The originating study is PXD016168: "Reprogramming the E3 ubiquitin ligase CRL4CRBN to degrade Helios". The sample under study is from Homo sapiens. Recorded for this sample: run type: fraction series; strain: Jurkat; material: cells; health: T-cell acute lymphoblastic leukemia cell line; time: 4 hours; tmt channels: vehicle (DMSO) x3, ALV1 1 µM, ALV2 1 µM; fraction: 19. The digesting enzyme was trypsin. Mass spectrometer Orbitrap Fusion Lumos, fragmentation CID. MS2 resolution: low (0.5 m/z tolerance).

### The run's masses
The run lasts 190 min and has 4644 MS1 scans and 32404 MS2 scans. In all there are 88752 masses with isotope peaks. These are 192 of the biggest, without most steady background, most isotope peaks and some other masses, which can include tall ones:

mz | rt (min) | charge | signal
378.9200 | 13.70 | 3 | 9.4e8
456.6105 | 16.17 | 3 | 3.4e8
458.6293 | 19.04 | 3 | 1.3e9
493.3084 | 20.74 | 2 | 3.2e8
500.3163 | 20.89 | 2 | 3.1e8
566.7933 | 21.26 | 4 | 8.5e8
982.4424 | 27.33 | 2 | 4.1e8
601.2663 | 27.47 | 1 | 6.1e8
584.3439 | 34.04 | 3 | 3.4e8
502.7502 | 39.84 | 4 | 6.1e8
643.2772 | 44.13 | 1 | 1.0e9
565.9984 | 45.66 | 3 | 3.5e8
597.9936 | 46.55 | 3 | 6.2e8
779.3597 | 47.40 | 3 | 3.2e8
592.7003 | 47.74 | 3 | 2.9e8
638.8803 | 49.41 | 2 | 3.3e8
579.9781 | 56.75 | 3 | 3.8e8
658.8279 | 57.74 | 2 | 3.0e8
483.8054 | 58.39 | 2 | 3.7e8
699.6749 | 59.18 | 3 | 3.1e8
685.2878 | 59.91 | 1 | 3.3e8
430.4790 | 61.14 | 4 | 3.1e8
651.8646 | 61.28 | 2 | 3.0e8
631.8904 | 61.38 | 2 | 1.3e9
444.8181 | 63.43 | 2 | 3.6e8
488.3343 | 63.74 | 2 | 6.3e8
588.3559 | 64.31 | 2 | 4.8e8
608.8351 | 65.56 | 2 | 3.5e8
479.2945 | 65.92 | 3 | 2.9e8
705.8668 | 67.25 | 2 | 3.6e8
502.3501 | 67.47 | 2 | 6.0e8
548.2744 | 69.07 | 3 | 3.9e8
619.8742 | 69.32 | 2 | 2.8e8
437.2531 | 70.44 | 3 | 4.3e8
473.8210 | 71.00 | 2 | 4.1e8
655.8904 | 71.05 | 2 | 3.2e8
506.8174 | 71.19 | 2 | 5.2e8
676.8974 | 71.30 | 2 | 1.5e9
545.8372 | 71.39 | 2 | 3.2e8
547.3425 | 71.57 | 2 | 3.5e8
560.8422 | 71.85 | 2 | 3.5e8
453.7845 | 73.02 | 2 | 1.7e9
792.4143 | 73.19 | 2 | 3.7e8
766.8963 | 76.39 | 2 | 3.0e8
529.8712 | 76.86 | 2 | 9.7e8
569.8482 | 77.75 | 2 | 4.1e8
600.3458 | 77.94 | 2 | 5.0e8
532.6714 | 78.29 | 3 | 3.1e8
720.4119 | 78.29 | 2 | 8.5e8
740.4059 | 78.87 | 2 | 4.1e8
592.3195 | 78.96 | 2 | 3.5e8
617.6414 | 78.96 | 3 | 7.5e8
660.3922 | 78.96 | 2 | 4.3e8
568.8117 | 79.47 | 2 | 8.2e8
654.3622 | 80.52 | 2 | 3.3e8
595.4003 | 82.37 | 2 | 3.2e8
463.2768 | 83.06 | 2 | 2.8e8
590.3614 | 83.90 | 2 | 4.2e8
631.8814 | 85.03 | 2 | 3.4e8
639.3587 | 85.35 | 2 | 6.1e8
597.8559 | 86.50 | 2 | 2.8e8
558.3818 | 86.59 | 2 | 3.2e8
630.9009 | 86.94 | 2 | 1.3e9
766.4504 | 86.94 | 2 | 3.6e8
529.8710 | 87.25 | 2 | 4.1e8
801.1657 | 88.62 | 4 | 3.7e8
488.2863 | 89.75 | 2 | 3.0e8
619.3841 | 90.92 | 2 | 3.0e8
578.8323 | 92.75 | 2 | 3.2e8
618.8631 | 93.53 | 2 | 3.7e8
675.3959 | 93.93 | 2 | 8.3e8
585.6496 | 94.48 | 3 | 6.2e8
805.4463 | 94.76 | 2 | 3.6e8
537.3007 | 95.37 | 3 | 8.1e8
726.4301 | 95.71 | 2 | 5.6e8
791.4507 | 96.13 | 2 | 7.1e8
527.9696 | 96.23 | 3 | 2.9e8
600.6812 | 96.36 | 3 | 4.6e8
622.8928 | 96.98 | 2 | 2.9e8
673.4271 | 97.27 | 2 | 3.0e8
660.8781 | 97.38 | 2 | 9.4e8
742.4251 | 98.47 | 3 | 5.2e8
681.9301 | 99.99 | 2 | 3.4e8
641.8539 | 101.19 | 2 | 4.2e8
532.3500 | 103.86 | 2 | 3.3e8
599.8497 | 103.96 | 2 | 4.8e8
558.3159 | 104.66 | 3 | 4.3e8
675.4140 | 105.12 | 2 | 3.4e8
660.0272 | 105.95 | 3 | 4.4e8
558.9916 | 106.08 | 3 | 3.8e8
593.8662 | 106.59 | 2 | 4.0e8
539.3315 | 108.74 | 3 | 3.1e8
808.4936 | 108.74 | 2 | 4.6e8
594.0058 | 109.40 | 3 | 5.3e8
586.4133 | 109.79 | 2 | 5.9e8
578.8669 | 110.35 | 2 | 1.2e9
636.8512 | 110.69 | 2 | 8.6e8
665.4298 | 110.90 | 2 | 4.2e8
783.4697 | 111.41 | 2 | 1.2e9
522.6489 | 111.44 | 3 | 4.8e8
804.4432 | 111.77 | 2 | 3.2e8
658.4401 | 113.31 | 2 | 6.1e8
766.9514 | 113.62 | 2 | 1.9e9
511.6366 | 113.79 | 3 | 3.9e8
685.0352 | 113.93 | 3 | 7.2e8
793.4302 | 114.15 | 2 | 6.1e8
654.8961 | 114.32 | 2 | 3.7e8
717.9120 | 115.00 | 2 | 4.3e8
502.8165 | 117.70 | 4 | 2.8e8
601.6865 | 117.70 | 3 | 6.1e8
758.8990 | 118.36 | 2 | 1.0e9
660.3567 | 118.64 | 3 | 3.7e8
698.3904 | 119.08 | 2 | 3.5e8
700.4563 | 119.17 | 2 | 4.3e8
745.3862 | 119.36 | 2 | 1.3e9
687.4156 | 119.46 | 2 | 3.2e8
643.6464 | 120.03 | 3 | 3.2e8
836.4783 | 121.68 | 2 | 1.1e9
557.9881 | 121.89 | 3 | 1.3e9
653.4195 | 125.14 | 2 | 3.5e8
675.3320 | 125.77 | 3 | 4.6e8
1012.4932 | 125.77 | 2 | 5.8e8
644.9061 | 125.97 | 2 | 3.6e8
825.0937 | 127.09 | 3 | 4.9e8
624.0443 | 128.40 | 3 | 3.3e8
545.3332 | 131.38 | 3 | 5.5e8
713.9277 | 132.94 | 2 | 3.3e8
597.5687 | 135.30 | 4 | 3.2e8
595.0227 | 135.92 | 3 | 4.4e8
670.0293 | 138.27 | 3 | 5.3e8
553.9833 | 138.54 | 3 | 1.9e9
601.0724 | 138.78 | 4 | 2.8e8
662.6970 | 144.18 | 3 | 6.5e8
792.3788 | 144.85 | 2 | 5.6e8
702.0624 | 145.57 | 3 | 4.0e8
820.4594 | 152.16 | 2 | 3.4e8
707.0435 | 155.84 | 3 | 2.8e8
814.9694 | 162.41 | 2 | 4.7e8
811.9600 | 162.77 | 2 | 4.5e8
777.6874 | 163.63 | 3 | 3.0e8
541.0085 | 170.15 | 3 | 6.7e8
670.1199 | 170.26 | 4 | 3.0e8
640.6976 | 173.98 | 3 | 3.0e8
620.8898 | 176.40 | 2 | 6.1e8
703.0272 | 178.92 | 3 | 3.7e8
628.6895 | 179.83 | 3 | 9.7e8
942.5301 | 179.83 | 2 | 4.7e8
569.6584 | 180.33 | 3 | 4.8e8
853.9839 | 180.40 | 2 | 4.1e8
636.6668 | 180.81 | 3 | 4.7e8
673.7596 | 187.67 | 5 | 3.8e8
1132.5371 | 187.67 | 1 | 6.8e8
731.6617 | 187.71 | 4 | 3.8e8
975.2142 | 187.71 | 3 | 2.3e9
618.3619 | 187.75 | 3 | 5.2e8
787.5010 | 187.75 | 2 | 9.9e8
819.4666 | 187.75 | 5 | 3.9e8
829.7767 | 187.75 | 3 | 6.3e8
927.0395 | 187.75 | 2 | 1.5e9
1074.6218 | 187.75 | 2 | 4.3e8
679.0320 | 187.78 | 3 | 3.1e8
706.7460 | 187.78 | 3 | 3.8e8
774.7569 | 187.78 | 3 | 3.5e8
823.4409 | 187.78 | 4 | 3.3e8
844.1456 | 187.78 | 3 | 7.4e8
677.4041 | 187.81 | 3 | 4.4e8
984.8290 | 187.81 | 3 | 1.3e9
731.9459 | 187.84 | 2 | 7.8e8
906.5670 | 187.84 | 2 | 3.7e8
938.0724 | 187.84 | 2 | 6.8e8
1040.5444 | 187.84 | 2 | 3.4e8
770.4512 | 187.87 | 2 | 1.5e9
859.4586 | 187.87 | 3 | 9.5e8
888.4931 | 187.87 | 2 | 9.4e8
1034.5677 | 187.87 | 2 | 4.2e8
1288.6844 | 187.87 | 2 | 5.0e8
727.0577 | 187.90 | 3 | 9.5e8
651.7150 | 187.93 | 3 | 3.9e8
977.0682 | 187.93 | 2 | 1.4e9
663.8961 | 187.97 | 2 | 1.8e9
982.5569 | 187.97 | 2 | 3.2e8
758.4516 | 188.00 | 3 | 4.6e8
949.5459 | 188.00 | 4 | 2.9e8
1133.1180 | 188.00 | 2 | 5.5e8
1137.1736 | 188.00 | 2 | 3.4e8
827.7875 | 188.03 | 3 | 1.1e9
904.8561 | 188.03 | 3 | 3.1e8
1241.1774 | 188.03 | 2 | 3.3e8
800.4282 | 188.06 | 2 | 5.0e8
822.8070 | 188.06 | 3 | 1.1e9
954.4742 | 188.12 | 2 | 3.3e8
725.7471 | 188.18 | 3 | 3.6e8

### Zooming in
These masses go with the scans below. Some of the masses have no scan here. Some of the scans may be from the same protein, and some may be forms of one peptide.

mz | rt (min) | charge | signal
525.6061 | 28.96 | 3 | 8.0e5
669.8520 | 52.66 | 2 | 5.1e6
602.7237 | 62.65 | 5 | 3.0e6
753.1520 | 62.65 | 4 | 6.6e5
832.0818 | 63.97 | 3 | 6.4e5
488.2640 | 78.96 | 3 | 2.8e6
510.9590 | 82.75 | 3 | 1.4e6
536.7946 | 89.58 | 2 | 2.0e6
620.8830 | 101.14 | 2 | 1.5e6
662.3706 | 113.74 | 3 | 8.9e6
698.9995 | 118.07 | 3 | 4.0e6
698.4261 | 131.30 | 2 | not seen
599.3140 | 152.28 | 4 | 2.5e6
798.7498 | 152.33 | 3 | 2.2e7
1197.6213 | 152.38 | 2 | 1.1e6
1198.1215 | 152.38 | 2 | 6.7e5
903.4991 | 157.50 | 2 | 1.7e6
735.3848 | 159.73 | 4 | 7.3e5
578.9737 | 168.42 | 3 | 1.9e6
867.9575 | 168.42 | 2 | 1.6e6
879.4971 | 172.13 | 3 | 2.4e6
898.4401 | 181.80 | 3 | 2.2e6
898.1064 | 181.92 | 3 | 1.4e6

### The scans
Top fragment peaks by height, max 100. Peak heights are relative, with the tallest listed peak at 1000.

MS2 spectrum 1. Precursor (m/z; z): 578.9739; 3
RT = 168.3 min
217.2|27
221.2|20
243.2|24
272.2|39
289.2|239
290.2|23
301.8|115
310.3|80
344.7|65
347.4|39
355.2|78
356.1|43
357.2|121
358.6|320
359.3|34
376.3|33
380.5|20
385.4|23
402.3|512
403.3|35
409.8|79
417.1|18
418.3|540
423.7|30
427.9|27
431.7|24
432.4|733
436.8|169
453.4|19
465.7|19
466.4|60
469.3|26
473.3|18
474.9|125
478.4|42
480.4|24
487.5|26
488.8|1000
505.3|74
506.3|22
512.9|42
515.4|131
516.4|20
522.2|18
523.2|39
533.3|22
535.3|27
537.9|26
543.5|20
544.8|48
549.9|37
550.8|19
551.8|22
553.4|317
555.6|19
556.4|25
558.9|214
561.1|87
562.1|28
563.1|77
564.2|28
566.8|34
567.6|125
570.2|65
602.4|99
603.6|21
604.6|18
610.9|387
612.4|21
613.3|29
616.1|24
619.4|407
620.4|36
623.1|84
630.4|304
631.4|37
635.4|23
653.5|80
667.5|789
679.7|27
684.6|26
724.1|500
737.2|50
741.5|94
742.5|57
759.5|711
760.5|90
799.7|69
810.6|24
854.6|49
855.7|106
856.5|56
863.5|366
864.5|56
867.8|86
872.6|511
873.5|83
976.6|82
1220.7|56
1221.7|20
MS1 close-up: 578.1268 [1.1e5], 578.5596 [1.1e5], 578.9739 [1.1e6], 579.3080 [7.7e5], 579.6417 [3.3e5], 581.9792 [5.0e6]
Peak annotations:
m/z 289.2: y2 +NR
m/z 402.3: y3 +L
m/z 515.4: y4 +I
m/z 630.4: y5 +D
m/z 759.5: y6 +E
m/z 872.6: y7 +I
m/z 436.8: y7++
m/z 558.9: y9++ +PF
m/z 505.3: b2 +[TMT6plex]-QM[Oxidation]
m/z 619.4: b3 +N
m/z 310.3: b3++
m/z 863.5: b5 +PF
m/z 432.4: b5++
m/z 976.6: b6 +I
m/z 488.8: b6++
m/z 553.4: b7++ +E
m/z 1220.7: b8 +D
m/z 610.9: b8++
m/z 667.5: b9++ +I
m/z 724.1: b10++ +L
m/z 272.2: y2-NH3
m/z 612.4: y5-H2O
m/z 741.5: y6-H2O
m/z 854.6: y7-H2O
m/z 403.3: y3 isotope
m/z 506.3: b2 isotope
m/z 516.4: y4 isotope
m/z 620.4: b3 isotope
m/z 631.4: y5 isotope
m/z 760.5: y6 isotope
m/z 864.5: b5 isotope
m/z 873.5: y7 isotope
m/z 1221.7: b8 isotope
Best hit: [TMT6plex]-QM[Oxidation]NPFIEDILNR
Confidence: confident

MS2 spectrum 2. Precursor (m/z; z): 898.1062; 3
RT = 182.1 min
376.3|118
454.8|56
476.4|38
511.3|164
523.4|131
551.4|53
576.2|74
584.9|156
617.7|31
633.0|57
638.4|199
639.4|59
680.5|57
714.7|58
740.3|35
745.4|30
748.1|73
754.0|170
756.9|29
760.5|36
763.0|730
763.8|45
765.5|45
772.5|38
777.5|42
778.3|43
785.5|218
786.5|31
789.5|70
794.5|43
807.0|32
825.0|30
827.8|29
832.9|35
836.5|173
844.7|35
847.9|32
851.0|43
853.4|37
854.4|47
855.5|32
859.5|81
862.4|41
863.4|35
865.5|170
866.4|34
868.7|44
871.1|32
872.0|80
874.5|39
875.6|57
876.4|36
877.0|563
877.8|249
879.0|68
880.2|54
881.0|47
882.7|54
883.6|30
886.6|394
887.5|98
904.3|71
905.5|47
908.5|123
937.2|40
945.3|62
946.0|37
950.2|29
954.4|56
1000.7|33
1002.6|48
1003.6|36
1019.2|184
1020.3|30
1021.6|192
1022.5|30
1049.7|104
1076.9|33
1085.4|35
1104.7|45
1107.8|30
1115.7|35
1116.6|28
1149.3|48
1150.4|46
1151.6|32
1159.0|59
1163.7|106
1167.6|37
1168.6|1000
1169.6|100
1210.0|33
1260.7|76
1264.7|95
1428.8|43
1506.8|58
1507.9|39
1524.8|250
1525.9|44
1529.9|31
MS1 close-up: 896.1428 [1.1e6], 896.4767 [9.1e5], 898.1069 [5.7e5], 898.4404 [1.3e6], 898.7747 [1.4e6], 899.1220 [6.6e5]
Peak annotations:
m/z 376.3: y1 +K[TMT6plex]
m/z 523.4: y2 +F
m/z 638.4: y3 +D
m/z 785.5: y4 +F
m/z 886.6: y5 +T
m/z 1049.7: y6 +Y
m/z 1163.7: y7 +N
m/z 1264.7: y8 +T
m/z 1524.8: y10 +PY
m/z 763.0: y10++
m/z 836.5: y11++ +M[Oxidation]
m/z 950.2: y13++ +NL
m/z 551.4: b3 +[TMT6plex]-SAY
m/z 680.5: b4 +E
m/z 794.5: b5 +N
m/z 908.5: b6 +N
m/z 1021.6: b7 +L
m/z 511.3: b7++
m/z 1168.6: b8 +M[Oxidation]
m/z 584.9: b8++
m/z 1428.8: b10 +PY
m/z 1529.9: b11 +T
m/z 754.0: y10-H2O++
m/z 777.5: b5-NH3
m/z 1019.2: b15-H2O++
m/z 639.4: y3 isotope
m/z 786.5: y4 isotope
m/z 887.5: y5 isotope
m/z 1022.5: b7 isotope
m/z 1169.6: b8 isotope
m/z 1525.9: y10 isotope
Best hit: [TMT6plex]-SAYENNLM[Oxidation]PYTNYTFDFK[TMT6plex]
Confidence: confident

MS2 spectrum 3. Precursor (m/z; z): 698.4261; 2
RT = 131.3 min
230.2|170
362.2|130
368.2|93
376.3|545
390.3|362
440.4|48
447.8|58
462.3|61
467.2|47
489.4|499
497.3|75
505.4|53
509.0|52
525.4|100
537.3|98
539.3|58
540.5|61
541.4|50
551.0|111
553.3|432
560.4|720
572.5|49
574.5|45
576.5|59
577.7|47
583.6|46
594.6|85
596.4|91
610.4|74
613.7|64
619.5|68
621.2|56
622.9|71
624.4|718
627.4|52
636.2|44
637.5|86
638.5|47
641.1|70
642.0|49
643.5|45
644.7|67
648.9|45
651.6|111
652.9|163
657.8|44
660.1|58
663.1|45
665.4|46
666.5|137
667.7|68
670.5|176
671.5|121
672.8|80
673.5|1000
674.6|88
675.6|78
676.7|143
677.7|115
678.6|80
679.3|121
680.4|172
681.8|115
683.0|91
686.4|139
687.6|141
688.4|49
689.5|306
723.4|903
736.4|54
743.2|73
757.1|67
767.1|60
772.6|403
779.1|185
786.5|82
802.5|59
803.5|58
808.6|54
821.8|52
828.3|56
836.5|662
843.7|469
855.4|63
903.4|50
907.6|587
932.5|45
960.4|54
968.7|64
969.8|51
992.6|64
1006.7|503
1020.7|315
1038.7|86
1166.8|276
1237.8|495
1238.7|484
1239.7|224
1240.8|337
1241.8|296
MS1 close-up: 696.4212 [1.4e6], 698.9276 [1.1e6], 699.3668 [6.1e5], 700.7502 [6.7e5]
Peak annotations:
m/z 376.3: y1 +K[TMT6plex]
m/z 489.4: y2 +L
m/z 560.4: y3 +A
m/z 673.5: y4 +I
m/z 772.6: y5 +V
m/z 843.7: y6 +A
m/z 1006.7: y7 +Y
m/z 390.3: b1 +[TMT6plex]-C[Carbamidomethyl]
m/z 553.3: b2 +Y
m/z 624.4: b3 +A
m/z 723.4: b4 +V
m/z 836.5: b5 +I
m/z 907.6: b6 +A
m/z 1020.7: b7 +L
m/z 362.2: a1
m/z 525.4: a2
m/z 596.4: a3
m/z 808.6: a5
m/z 992.6: a7
m/z 689.5: precursor-H2O++
m/z 674.6: y4 isotope
Best hit: [TMT6plex]-C[Carbamidomethyl]YAVIALK[TMT6plex]
Confidence: confident

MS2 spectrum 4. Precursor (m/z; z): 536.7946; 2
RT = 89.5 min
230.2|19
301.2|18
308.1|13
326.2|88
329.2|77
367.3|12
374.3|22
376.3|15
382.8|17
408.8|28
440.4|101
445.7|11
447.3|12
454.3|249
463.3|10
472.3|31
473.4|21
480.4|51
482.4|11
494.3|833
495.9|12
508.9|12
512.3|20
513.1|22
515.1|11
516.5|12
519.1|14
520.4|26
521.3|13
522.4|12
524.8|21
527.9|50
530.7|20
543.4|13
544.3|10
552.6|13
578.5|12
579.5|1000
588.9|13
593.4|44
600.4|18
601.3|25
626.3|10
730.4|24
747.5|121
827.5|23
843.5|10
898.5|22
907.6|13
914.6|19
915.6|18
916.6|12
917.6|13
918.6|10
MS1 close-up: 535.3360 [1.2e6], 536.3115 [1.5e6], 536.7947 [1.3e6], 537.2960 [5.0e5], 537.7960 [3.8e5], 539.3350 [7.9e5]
Peak annotations:
m/z 326.2: y2 +C[Carbamidomethyl]F
m/z 494.3: y4 +PA
m/z 593.4: y5 +V
m/z 480.4: b2 +[TMT6plex]-HI
m/z 579.5: b3 +V
m/z 747.5: b5 +PA
m/z 374.3: b5++
m/z 454.3: b6++ +C[Carbamidomethyl]
m/z 527.9: precursor-H2O++
Best hit: [TMT6plex]-HIVPAC[Carbamidomethyl]F
Confidence: confident

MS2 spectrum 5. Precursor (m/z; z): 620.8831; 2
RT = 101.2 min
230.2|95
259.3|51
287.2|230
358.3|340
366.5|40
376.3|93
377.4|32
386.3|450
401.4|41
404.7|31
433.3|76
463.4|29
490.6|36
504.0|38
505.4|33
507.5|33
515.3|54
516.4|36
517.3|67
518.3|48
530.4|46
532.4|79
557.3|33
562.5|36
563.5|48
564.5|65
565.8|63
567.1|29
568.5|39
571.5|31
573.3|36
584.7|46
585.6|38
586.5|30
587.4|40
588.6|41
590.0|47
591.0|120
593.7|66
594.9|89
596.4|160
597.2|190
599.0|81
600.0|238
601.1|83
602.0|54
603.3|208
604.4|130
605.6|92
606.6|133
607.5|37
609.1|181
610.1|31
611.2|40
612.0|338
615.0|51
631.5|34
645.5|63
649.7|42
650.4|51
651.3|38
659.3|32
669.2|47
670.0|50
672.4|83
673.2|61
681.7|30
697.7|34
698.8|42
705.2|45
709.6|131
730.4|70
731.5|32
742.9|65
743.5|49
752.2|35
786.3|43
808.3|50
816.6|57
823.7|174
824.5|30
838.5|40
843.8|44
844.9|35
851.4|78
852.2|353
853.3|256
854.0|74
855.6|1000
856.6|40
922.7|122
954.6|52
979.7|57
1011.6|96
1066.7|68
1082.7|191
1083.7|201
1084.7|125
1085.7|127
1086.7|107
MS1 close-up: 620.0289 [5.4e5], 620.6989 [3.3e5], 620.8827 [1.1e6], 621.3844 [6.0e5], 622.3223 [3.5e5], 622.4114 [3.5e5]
Peak annotations:
m/z 532.4: y5
m/z 645.5: y6 +L
m/z 855.6: y8 +PL
m/z 954.6: y9 +V
m/z 287.2: b1 +[TMT6plex]-G
m/z 386.3: b2 +V
m/z 596.4: b4 +PL
m/z 709.6: b5 +L
m/z 823.7: b6 +N
m/z 922.7: b7 +V
m/z 979.7: b8 +G
m/z 1066.7: b9 +S
m/z 515.3: y5-NH3
m/z 838.5: y8-NH3
m/z 259.3: a1
m/z 358.3: a2
m/z 568.5: a4
m/z 612.0: precursor-H2O++
m/z 856.6: y8 isotope
Best hit: [TMT6plex]-GVPLLNVGSR
Confidence: confident

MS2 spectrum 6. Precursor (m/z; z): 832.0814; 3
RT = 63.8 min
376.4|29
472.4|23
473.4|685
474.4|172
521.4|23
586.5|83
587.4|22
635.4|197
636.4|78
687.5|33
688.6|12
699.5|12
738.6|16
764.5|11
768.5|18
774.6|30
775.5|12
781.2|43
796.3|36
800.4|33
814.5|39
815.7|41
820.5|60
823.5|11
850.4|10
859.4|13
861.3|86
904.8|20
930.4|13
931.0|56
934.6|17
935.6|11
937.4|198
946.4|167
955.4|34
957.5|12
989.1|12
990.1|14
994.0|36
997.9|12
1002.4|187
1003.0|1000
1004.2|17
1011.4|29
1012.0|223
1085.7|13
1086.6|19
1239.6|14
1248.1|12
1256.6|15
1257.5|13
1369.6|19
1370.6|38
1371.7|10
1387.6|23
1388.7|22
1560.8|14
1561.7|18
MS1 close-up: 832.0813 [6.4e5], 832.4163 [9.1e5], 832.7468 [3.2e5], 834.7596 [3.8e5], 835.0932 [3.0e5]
Peak annotations:
m/z 376.4: y1 +K[TMT6plex]
m/z 473.4: y2 +P
m/z 586.5: y3 +L
m/z 687.5: y4 +T
m/z 774.6: y5 +S
m/z 521.4: b2 +[TMT6plex]-QY
m/z 635.4: b3 +N
m/z 1560.8: b12
m/z 781.2: b12++
m/z 861.3: b13++ +C[Carbamidomethyl]
m/z 1011.4: b16++ +STL
m/z 1002.4: b16-H2O++
m/z 946.4: b15-H2O++ or b15-NH3++
m/z 474.4: y2 isotope
m/z 587.4: y3 isotope
m/z 636.4: b3 isotope
m/z 688.6: y4 isotope
m/z 775.5: y5 isotope
Best hit: [TMT6plex]-QYNPPQQDSSDAC[Carbamidomethyl]STLPK[TMT6plex]
Confidence: confident

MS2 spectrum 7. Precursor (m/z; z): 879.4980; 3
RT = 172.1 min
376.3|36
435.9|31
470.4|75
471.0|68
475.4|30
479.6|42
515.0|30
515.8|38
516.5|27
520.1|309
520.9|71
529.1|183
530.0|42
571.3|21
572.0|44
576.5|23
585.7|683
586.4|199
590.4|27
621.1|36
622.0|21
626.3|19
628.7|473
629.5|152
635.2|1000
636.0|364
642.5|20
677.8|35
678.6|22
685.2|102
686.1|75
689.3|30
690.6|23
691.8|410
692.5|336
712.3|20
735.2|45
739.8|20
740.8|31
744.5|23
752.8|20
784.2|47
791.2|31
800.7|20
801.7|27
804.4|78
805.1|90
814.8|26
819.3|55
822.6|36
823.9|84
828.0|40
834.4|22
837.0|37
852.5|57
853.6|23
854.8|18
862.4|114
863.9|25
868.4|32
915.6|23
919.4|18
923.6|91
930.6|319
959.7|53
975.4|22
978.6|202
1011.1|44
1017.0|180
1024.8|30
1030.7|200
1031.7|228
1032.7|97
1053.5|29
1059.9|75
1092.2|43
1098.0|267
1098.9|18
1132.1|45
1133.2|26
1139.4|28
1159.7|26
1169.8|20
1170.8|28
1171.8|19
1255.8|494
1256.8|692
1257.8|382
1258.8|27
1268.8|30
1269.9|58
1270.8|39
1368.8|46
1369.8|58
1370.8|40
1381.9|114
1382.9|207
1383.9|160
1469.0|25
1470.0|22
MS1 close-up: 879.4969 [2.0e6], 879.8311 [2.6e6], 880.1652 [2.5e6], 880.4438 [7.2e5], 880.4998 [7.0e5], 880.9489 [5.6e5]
Peak annotations:
m/z 376.3: y1 +K[TMT6plex]
m/z 475.4: y2 +V
m/z 590.4: y3 +D
m/z 1030.7: y7
m/z 1255.8: y9 +PQ
m/z 628.7: y9++
m/z 1368.8: y10 +L
m/z 685.2: y10++
m/z 791.2: y12++ +IV
m/z 529.1: b8++
m/z 1169.8: b9 +I
m/z 585.7: b9++
m/z 1268.8: b10 +V
m/z 635.2: b10++
m/z 1381.9: b11 +L
m/z 691.8: b11++
m/z 915.6: y6-H2O
Best hit: [TMT6plex]-IHTGTMSVIVLPQPDEVDVK[TMT6plex]
Confidence: confident

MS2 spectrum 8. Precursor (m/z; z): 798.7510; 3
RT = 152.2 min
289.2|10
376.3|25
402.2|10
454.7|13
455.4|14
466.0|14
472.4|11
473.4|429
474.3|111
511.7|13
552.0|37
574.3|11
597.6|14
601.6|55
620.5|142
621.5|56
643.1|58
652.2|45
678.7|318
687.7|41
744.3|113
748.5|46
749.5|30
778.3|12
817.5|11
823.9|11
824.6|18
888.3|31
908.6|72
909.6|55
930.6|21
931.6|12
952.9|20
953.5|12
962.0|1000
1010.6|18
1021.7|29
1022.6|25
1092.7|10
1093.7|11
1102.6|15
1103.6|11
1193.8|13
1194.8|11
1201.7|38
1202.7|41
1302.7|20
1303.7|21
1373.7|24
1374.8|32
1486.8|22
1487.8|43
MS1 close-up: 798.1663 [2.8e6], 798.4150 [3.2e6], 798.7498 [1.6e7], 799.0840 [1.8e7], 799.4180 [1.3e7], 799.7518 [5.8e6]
Peak annotations:
m/z 376.3: y1 +K[TMT6plex]
m/z 473.4: y2 +P
m/z 620.5: y3 +F
m/z 748.5: y4 +Q
m/z 908.6: y5 +C[Carbamidomethyl]
m/z 1021.7: y6 +L
m/z 1092.7: y7 +A
m/z 1193.8: y8 +T
m/z 817.5: b5
m/z 930.6: b6 +L
m/z 1102.6: b8 +GD
m/z 552.0: b8++
m/z 1201.7: b9 +V
m/z 601.6: b9++
m/z 1302.7: b10 +T
m/z 652.2: b10++
m/z 1373.7: b11 +A
m/z 687.7: b11++
m/z 1486.8: b12 +L
m/z 744.3: b12++
m/z 643.1: b10-H2O++
m/z 678.7: b11-H2O++
m/z 474.3: y2 isotope
m/z 621.5: y3 isotope
m/z 931.6: b6 isotope
m/z 1103.6: b8 isotope
m/z 1194.8: y8 isotope
Best hit: [TMT6plex]-C[Carbamidomethyl]ANNQLGDVTALC[Carbamidomethyl]QFPK[TMT6plex]
Confidence: confident

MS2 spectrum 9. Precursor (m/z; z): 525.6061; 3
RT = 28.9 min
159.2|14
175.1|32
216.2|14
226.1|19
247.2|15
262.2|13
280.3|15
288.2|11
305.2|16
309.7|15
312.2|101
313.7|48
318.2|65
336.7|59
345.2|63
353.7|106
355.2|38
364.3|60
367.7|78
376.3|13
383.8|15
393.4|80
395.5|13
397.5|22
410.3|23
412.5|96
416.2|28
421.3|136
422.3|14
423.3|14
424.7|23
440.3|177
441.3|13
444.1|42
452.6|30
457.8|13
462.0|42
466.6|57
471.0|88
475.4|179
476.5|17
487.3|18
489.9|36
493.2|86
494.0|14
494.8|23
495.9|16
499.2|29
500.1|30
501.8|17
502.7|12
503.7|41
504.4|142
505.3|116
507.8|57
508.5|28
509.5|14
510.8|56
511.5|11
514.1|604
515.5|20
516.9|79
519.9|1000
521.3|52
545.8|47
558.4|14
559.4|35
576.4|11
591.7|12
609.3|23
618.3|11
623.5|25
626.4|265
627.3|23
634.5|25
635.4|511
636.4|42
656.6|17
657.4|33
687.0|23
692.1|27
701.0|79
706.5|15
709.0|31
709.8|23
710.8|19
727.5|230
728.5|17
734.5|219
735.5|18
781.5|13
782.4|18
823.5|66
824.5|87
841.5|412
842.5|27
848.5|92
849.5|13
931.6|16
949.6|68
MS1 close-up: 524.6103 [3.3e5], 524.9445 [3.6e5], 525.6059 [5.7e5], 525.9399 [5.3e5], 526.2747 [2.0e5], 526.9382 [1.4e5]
Peak annotations:
m/z 175.1: y1 +R
m/z 312.2: y2 +H
m/z 440.3: y3 +Q
m/z 626.4: y4 +W
m/z 727.5: y5 +T
m/z 364.3: y5++
m/z 841.5: y6 +N
m/z 421.3: y6++
m/z 471.0: y7++ +V
m/z 393.4: b1 +[TMT6plex]-Y
m/z 521.3: b2 +Q
m/z 635.4: b3 +N
m/z 734.5: b4 +V
m/z 848.5: b5 +N
m/z 949.6: b6 +T
m/z 475.4: b6++
m/z 701.0: b9++ +WQH
m/z 823.5: y6-H2O
m/z 824.5: y6-NH3
m/z 504.4: b2-NH3
m/z 519.9: precursor-H2O+++
m/z 441.3: y3 isotope
m/z 627.3: y4 isotope
m/z 636.4: b3 isotope
m/z 728.5: y5 isotope
m/z 735.5: b4 isotope
m/z 842.5: y6 isotope
m/z 849.5: b5 isotope
Best hit: [TMT6plex]-YQNVNTWQHR
Confidence: confident

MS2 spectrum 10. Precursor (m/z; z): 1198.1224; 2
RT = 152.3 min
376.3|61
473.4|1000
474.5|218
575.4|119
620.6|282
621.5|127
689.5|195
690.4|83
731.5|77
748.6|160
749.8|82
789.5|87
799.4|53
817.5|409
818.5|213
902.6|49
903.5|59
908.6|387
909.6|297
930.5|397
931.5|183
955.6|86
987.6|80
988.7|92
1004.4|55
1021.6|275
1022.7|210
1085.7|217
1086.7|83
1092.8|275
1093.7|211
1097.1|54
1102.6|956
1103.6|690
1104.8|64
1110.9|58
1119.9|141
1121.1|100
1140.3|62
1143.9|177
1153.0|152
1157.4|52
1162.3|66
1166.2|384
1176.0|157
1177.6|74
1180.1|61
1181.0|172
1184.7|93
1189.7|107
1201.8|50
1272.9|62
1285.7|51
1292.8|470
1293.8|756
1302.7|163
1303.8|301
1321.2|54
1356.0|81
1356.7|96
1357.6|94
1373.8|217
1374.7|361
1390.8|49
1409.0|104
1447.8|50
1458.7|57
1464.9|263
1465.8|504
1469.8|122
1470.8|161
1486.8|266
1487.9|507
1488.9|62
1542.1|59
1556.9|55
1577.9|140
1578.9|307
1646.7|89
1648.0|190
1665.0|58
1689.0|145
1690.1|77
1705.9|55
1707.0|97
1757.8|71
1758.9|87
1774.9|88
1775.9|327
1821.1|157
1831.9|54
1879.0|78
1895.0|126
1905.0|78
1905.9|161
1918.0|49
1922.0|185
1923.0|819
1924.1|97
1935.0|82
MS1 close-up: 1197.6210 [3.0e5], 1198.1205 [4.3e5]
Peak annotations:
m/z 376.3: y1 +K[TMT6plex]
m/z 473.4: y2 +P
m/z 620.6: y3 +F
m/z 748.6: y4 +Q
m/z 908.6: y5 +C[Carbamidomethyl]
m/z 1021.6: y6 +L
m/z 1092.8: y7 +A
m/z 1292.8: y9 +VT
m/z 1464.9: y11 +GD
m/z 1577.9: y12 +L
m/z 1705.9: y13 +Q
m/z 575.4: b3 +[TMT6plex]-C[Carbamidomethyl]AN
m/z 689.5: b4 +N
m/z 817.5: b5 +Q
m/z 930.5: b6 +L
m/z 987.6: b7 +G
m/z 1102.6: b8 +D
m/z 1201.8: b9 +V
m/z 1302.7: b10 +T
m/z 1373.8: b11 +A
m/z 1486.8: b12 +L
m/z 1646.7: b13 +C[Carbamidomethyl]
m/z 1774.9: b14 +Q
m/z 1922.0: b15 +F
m/z 731.5: y4-NH3
m/z 1390.8: y10-NH3
m/z 1447.8: y11-NH3
m/z 1689.0: y13-NH3
m/z 799.4: b5-H2O
m/z 1085.7: b8-NH3
m/z 1184.7: b9-NH3
m/z 1285.7: b10-NH3
m/z 1356.7: b11-NH3
m/z 1469.8: b12-NH3
m/z 1757.8: b14-NH3
m/z 1905.0: b15-NH3
m/z 902.6: a6
m/z 789.5: a5 or y12++
m/z 474.5: y2 isotope
m/z 621.5: y3 isotope
m/z 690.4: b4 isotope
m/z 749.8: y4 isotope
m/z 818.5: b5 isotope
m/z 931.5: b6 isotope
m/z 1022.7: y6 isotope
m/z 1086.7: b8-NH3 isotope
m/z 1093.7: y7 isotope
m/z 1103.6: b8 isotope
m/z 1357.6: b11-NH3 isotope
m/z 1690.1: y13-NH3 isotope
m/z 1758.9: b14-NH3 isotope
Best hit: [TMT6plex]-C[Carbamidomethyl]ANNQLGDVTALC[Carbamidomethyl]QFPK[TMT6plex] with an M+1 precursor
Confidence: confident

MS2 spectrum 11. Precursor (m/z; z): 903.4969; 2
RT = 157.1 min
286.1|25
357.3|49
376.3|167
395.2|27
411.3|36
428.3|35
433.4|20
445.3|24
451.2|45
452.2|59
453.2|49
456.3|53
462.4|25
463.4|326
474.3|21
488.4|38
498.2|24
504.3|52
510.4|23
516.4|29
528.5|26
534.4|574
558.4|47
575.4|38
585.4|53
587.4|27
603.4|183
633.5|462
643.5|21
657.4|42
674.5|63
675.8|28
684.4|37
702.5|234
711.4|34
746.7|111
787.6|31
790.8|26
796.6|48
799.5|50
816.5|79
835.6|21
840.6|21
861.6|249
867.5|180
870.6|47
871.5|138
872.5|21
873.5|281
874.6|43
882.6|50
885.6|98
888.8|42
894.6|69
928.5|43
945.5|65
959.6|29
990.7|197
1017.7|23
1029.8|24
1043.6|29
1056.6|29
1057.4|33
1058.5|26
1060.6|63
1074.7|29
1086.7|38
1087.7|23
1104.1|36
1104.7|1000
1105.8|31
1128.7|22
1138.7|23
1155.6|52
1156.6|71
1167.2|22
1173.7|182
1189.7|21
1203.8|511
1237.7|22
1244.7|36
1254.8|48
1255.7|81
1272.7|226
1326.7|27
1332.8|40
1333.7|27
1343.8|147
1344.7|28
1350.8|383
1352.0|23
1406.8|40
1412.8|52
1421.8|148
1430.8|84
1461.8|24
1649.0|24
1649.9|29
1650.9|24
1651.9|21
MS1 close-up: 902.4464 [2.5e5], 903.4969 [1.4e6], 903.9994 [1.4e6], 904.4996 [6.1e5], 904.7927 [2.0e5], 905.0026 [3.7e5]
Peak annotations:
m/z 376.3: y1 +K[TMT6plex]
m/z 463.4: y2 +S
m/z 534.4: y3 +A
m/z 633.5: y4 +V
m/z 746.7: y5 +I
m/z 861.6: y6 +D
m/z 990.7: y7 +E
m/z 1104.7: y8 +N
m/z 1203.8: y9 +V
m/z 1350.8: y10 +F
m/z 1421.8: y11 +A
m/z 456.3: b5
m/z 603.4: b6 +F
m/z 702.5: b7 +V
m/z 816.5: b8 +N
m/z 945.5: b9 +E
m/z 1060.6: b10 +D
m/z 1173.7: b11 +I
m/z 1272.7: b12 +V
m/z 1343.8: b13 +A
m/z 1430.8: b14 +S
m/z 516.4: y3-H2O
m/z 1086.7: y8-H2O
m/z 1332.8: y10-H2O
m/z 585.4: b6-H2O
m/z 684.4: b7-H2O
m/z 799.5: b8-NH3
m/z 928.5: b9-NH3
m/z 1043.6: b10-NH3
m/z 1155.6: b11-H2O
m/z 1156.6: b11-NH3
m/z 1254.8: b12-H2O
m/z 1255.7: b12-NH3
m/z 1326.7: b13-NH3
m/z 1412.8: b14-H2O
m/z 357.3: a4
m/z 428.3: a5
m/z 575.4: a6
m/z 674.5: a7
m/z 894.6: precursor-H2O++
m/z 1105.8: y8 isotope
m/z 1333.7: y10-H2O isotope
m/z 1344.7: b13 isotope
m/z 1352.0: y10 isotope
Best hit: VDGLAFVNEDIVASK[TMT6plex]
Confidence: confident

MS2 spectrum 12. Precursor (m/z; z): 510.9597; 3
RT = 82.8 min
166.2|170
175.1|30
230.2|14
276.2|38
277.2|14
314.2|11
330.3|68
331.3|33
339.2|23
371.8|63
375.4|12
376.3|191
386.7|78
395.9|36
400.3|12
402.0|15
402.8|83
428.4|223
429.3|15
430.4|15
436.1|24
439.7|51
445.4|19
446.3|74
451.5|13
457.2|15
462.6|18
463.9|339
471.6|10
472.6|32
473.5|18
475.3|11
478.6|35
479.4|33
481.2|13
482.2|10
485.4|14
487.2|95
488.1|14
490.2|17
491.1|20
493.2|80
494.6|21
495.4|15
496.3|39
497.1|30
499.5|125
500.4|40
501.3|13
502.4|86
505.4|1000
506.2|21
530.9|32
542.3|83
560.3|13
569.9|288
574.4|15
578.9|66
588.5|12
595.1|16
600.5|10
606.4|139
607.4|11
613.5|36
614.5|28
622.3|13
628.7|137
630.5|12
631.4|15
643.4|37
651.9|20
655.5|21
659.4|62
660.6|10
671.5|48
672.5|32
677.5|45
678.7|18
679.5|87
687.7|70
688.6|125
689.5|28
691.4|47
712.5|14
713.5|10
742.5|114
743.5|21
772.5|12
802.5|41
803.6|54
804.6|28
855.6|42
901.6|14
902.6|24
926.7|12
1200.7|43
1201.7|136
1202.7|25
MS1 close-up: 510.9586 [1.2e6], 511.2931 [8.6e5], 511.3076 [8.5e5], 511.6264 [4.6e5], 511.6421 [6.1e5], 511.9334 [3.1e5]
Peak annotations: no ion series assigned
Best hit: not identified

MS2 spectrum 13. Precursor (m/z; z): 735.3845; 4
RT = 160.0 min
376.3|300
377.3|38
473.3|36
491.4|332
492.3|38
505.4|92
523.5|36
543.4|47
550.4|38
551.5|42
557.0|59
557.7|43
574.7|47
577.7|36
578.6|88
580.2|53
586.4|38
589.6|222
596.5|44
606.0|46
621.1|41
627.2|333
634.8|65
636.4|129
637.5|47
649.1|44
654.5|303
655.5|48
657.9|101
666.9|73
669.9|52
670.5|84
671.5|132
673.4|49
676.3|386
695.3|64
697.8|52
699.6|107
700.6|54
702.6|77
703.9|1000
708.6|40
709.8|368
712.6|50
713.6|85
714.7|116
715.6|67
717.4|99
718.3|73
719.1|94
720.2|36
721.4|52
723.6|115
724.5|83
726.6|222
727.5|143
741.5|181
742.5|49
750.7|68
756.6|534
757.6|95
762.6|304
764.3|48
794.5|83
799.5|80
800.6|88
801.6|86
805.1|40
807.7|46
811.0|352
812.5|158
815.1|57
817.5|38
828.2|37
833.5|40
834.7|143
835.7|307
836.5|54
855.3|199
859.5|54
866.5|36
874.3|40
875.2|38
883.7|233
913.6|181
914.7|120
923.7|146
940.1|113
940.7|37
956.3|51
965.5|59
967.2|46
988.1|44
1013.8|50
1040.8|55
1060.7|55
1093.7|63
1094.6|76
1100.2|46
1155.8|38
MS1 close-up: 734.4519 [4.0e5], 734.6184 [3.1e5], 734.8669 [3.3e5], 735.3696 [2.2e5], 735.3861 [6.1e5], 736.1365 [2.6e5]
Peak annotations:
m/z 376.3: y1 +K[TMT6plex]
m/z 491.4: y2 +D
m/z 654.5: y3 +Y
m/z 741.5: y4 +S
m/z 812.5: y5 +A
m/z 913.6: y6 +T
m/z 1060.7: y7 +F
m/z 923.7: y14++
m/z 586.4: b4
m/z 699.6: b5 +L
m/z 859.5: b6 +C[Carbamidomethyl]
m/z 1093.7: b8 +FS
m/z 883.7: b14++
m/z 589.6: b14+++
m/z 940.1: b15++ +L
m/z 627.2: b15+++
m/z 676.3: b16+++ +F
m/z 709.8: b17+++ +T
m/z 855.3: b21+++
m/z 473.3: y2-H2O
m/z 636.4: y3-H2O
m/z 794.5: y5-H2O
m/z 377.3: y1 isotope
m/z 492.3: y2 isotope
m/z 655.5: y3 isotope
m/z 700.6: b5 isotope
m/z 742.5: y4 isotope
m/z 914.7: y6 isotope
Best hit: [TMT6plex]-AIATLC[Carbamidomethyl]FSPAHETHLFTASYDK[TMT6plex]
Confidence: confident

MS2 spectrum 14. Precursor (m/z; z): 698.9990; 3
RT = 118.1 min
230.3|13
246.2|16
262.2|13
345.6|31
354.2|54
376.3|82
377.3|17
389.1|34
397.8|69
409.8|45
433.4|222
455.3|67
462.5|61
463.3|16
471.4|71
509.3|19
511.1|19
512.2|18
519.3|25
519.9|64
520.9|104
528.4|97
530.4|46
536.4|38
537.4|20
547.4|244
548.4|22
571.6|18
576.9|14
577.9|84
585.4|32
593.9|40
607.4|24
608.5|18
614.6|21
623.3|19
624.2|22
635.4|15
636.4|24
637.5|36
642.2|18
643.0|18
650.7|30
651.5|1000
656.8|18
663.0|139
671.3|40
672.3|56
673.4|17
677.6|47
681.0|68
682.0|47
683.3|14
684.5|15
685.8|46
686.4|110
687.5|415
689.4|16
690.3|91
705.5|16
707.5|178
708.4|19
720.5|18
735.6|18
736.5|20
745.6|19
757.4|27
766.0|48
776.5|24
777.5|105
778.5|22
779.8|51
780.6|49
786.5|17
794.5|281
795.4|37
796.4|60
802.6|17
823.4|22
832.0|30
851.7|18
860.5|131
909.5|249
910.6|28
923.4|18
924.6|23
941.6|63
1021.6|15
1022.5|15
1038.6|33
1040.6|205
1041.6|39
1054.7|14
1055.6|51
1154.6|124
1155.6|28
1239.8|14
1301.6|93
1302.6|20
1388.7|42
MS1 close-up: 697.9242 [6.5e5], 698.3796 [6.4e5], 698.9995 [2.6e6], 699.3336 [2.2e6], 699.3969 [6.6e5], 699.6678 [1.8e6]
Peak annotations:
m/z 376.3: y1 +K[TMT6plex]
m/z 433.4: y2 +G
m/z 547.4: y3 +N
m/z 707.5: y4 +C[Carbamidomethyl]
m/z 794.5: y5 +S
m/z 397.8: y5++
m/z 941.6: y6 +F
m/z 471.4: y6++
m/z 1055.6: y7 +N
m/z 528.4: y7++
m/z 593.9: y8++ +M
m/z 636.4: b3 +[TMT6plex]-YNE
m/z 796.4: b4 +C[Carbamidomethyl]
m/z 909.5: b5 +L
m/z 1040.6: b6 +M
m/z 520.9: b6++
m/z 1154.6: b7 +N
m/z 577.9: b7++
m/z 1301.6: b8 +F
m/z 651.5: b8++
m/z 1388.7: b9 +S
m/z 832.0: b11++ +C[Carbamidomethyl]N
m/z 860.5: b12++ +G
m/z 530.4: y3-NH3
m/z 776.5: y5-H2O
m/z 777.5: y5-NH3
m/z 924.6: y6-NH3
m/z 1038.6: y7-NH3
m/z 766.0: b10-H2O++
m/z 377.3: y1 isotope
m/z 548.4: y3 isotope
m/z 708.4: y4 isotope
m/z 778.5: y5-NH3 isotope
m/z 795.4: y5 isotope
m/z 910.6: b5 isotope
m/z 1041.6: b6 isotope
m/z 1155.6: b7 isotope
m/z 1302.6: b8 isotope
Best hit: [TMT6plex]-YNEC[Carbamidomethyl]LMNFSC[Carbamidomethyl]NGK[TMT6plex]
Confidence: confident

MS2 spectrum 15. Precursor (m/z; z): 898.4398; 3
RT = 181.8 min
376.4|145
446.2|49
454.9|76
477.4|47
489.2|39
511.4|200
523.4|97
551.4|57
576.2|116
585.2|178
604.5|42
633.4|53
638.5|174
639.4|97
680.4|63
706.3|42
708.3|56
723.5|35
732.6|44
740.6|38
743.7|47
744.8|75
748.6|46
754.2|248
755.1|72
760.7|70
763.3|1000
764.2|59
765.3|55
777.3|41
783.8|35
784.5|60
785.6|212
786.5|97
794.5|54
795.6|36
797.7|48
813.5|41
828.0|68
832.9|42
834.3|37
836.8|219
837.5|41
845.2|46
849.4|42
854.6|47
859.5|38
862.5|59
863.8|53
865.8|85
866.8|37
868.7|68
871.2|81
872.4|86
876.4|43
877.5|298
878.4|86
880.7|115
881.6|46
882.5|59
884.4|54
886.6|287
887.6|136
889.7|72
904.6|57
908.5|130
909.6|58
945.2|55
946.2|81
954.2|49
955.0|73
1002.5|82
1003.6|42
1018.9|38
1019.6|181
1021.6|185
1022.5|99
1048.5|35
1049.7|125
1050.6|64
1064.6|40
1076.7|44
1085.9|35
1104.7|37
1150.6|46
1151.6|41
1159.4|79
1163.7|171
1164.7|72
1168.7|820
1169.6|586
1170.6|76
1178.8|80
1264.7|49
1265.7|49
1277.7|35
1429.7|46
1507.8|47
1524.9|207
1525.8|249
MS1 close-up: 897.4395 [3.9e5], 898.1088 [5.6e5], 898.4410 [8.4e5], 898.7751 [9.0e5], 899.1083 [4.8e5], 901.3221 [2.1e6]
Peak annotations:
m/z 376.4: y1 +K[TMT6plex]
m/z 523.4: y2 +F
m/z 638.5: y3 +D
m/z 785.6: y4 +F
m/z 886.6: y5 +T
m/z 1049.7: y6 +Y
m/z 1163.7: y7 +N
m/z 1264.7: y8 +T
m/z 1524.9: y10 +PY
m/z 763.3: y10++
m/z 836.8: y11++ +M[Oxidation]
m/z 551.4: b3 +[TMT6plex]-SAY
m/z 680.4: b4 +E
m/z 794.5: b5 +N
m/z 908.5: b6 +N
m/z 1021.6: b7 +L
m/z 511.4: b7++
m/z 1168.7: b8 +M[Oxidation]
m/z 754.2: y10-H2O++
m/z 786.5: y4 isotope
m/z 795.6: b5 isotope
m/z 887.6: y5 isotope
m/z 909.6: b6 isotope
m/z 1022.5: b7 isotope
m/z 1050.6: y6 isotope
m/z 1164.7: y7 isotope
m/z 1169.6: b8 isotope
Best hit: [TMT6plex]-SAYENNLM[Oxidation]PYTNYTFDFK[TMT6plex] with an M+1 precursor
Confidence: probable
Lower-ranked matches: [TMT6plex]-SAYENNLM[Oxidation]PYTN[Deamidated]YTFDFK[TMT6plex] (unlikely)
Deamidation and a 13C precursor both add about 1 Da.

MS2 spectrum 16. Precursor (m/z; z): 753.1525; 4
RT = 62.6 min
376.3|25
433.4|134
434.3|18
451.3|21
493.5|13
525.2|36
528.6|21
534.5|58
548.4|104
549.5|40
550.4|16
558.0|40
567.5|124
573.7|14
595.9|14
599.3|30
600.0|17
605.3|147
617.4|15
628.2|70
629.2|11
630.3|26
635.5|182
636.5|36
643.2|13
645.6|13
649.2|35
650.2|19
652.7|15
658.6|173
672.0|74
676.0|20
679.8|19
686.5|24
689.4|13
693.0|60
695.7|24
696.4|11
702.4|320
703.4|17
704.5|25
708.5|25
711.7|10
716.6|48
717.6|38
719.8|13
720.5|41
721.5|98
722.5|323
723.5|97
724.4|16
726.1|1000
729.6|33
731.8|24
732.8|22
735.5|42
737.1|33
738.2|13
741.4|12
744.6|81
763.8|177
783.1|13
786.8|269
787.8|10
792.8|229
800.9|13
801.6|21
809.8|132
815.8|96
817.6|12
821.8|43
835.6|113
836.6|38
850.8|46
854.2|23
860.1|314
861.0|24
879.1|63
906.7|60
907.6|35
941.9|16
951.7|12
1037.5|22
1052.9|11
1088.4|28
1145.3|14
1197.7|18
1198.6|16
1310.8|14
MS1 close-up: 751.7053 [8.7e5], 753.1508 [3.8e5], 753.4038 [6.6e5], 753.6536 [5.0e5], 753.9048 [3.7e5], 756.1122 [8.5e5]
Peak annotations:
m/z 376.3: y1 +K[TMT6plex]
m/z 433.4: y2 +G
m/z 548.4: y3 +D
m/z 635.5: y4 +S
m/z 722.5: y5 +S
m/z 835.6: y6 +I
m/z 906.7: y7 +A
m/z 1037.5: y8 +M
m/z 451.3: b5++
m/z 850.8: b13++
m/z 567.5: b13+++
m/z 605.3: b14+++ +L
m/z 658.6: b15+++ +C[Carbamidomethyl]
m/z 702.4: b16+++ +M
m/z 1088.4: b17++ +A
m/z 726.1: b17+++
m/z 763.8: b18+++ +I
m/z 860.1: b21+++ +SSD
m/z 704.5: y5-H2O
m/z 792.8: b19+++ or b12-NH3++
m/z 434.3: y2 isotope
m/z 549.5: y3 isotope
m/z 636.5: y4 isotope
m/z 723.5: y5 isotope
m/z 836.6: y6 isotope
m/z 907.6: y7 isotope
Best hit: [TMT6plex]-GAEGK[TMT6plex]PPGHSSHVLC[Carbamidomethyl]MAISSDGK[TMT6plex]
Confidence: confident

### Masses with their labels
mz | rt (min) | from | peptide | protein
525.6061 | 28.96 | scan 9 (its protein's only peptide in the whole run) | [TMT6plex]-YQNVNTWQHR | POMK (rests on one peptide)
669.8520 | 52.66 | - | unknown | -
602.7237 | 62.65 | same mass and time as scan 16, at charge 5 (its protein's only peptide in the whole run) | [TMT6plex]-GAEGK[TMT6plex]PPGHSSHVLC[Carbamidomethyl]MAISSDGK[TMT6plex] | RRP9 (rests on one peptide)
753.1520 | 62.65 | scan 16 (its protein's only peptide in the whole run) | [TMT6plex]-GAEGK[TMT6plex]PPGHSSHVLC[Carbamidomethyl]MAISSDGK[TMT6plex] | RRP9 (rests on one peptide)
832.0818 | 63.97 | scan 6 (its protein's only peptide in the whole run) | [TMT6plex]-QYNPPQQDSSDAC[Carbamidomethyl]STLPK[TMT6plex] | ADGRA3 (rests on one peptide)
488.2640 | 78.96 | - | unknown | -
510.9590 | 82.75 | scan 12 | unknown | -
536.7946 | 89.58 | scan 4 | [TMT6plex]-HIVPAC[Carbamidomethyl]F | XPOT
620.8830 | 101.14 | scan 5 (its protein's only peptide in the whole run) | [TMT6plex]-GVPLLNVGSR | EIF4G3 (rests on one peptide)
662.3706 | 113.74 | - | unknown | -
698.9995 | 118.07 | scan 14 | [TMT6plex]-YNEC[Carbamidomethyl]LMNFSC[Carbamidomethyl]NGK[TMT6plex] | CNOT6L
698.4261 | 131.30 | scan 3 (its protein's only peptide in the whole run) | [TMT6plex]-C[Carbamidomethyl]YAVIALK[TMT6plex] | METTL25 (rests on one peptide)
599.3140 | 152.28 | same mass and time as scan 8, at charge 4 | [TMT6plex]-C[Carbamidomethyl]ANNQLGDVTALC[Carbamidomethyl]QFPK[TMT6plex] | LRWD1
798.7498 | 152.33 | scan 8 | [TMT6plex]-C[Carbamidomethyl]ANNQLGDVTALC[Carbamidomethyl]QFPK[TMT6plex] | LRWD1
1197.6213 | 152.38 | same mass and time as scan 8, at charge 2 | [TMT6plex]-C[Carbamidomethyl]ANNQLGDVTALC[Carbamidomethyl]QFPK[TMT6plex] | LRWD1
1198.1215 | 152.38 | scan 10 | [TMT6plex]-C[Carbamidomethyl]ANNQLGDVTALC[Carbamidomethyl]QFPK[TMT6plex] with an M+1 precursor | LRWD1
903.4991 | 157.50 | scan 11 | VDGLAFVNEDIVASK[TMT6plex] | LRWD1
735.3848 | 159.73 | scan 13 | [TMT6plex]-AIATLC[Carbamidomethyl]FSPAHETHLFTASYDK[TMT6plex] | LRWD1
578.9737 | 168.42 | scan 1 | [TMT6plex]-QM[Oxidation]NPFIEDILNR | XPOT
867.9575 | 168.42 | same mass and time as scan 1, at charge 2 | [TMT6plex]-QM[Oxidation]NPFIEDILNR | XPOT
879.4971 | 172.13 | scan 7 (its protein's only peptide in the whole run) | [TMT6plex]-IHTGTMSVIVLPQPDEVDVK[TMT6plex] | MTRF1 (rests on one peptide)
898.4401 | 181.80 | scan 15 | [TMT6plex]-SAYENNLM[Oxidation]PYTNYTFDFK[TMT6plex] with an M+1 precursor | CNOT6L
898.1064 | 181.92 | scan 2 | [TMT6plex]-SAYENNLM[Oxidation]PYTNYTFDFK[TMT6plex] | CNOT6L

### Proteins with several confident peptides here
- Scans 1 and 4: 2 peptides of Exportin-T (XPOT, O43592). These scans cover residues 558-569 and 872-878 of its 962 residues.
- Scans 2, 14 and 15: 2 peptides of CCR4-NOT transcription complex subunit 6-like (CNOT6L, Q96LI5). These scans cover residues 440-452 and 468-485 of its 555 residues.
- Scans 8, 10, 11 and 13: 3 peptides of Leucine-rich repeat and WD repeat-containing protein 1 (LRWD1, Q9UFC0). These scans cover residues 76-92, 394-415 and 500-514 of its 647 residues.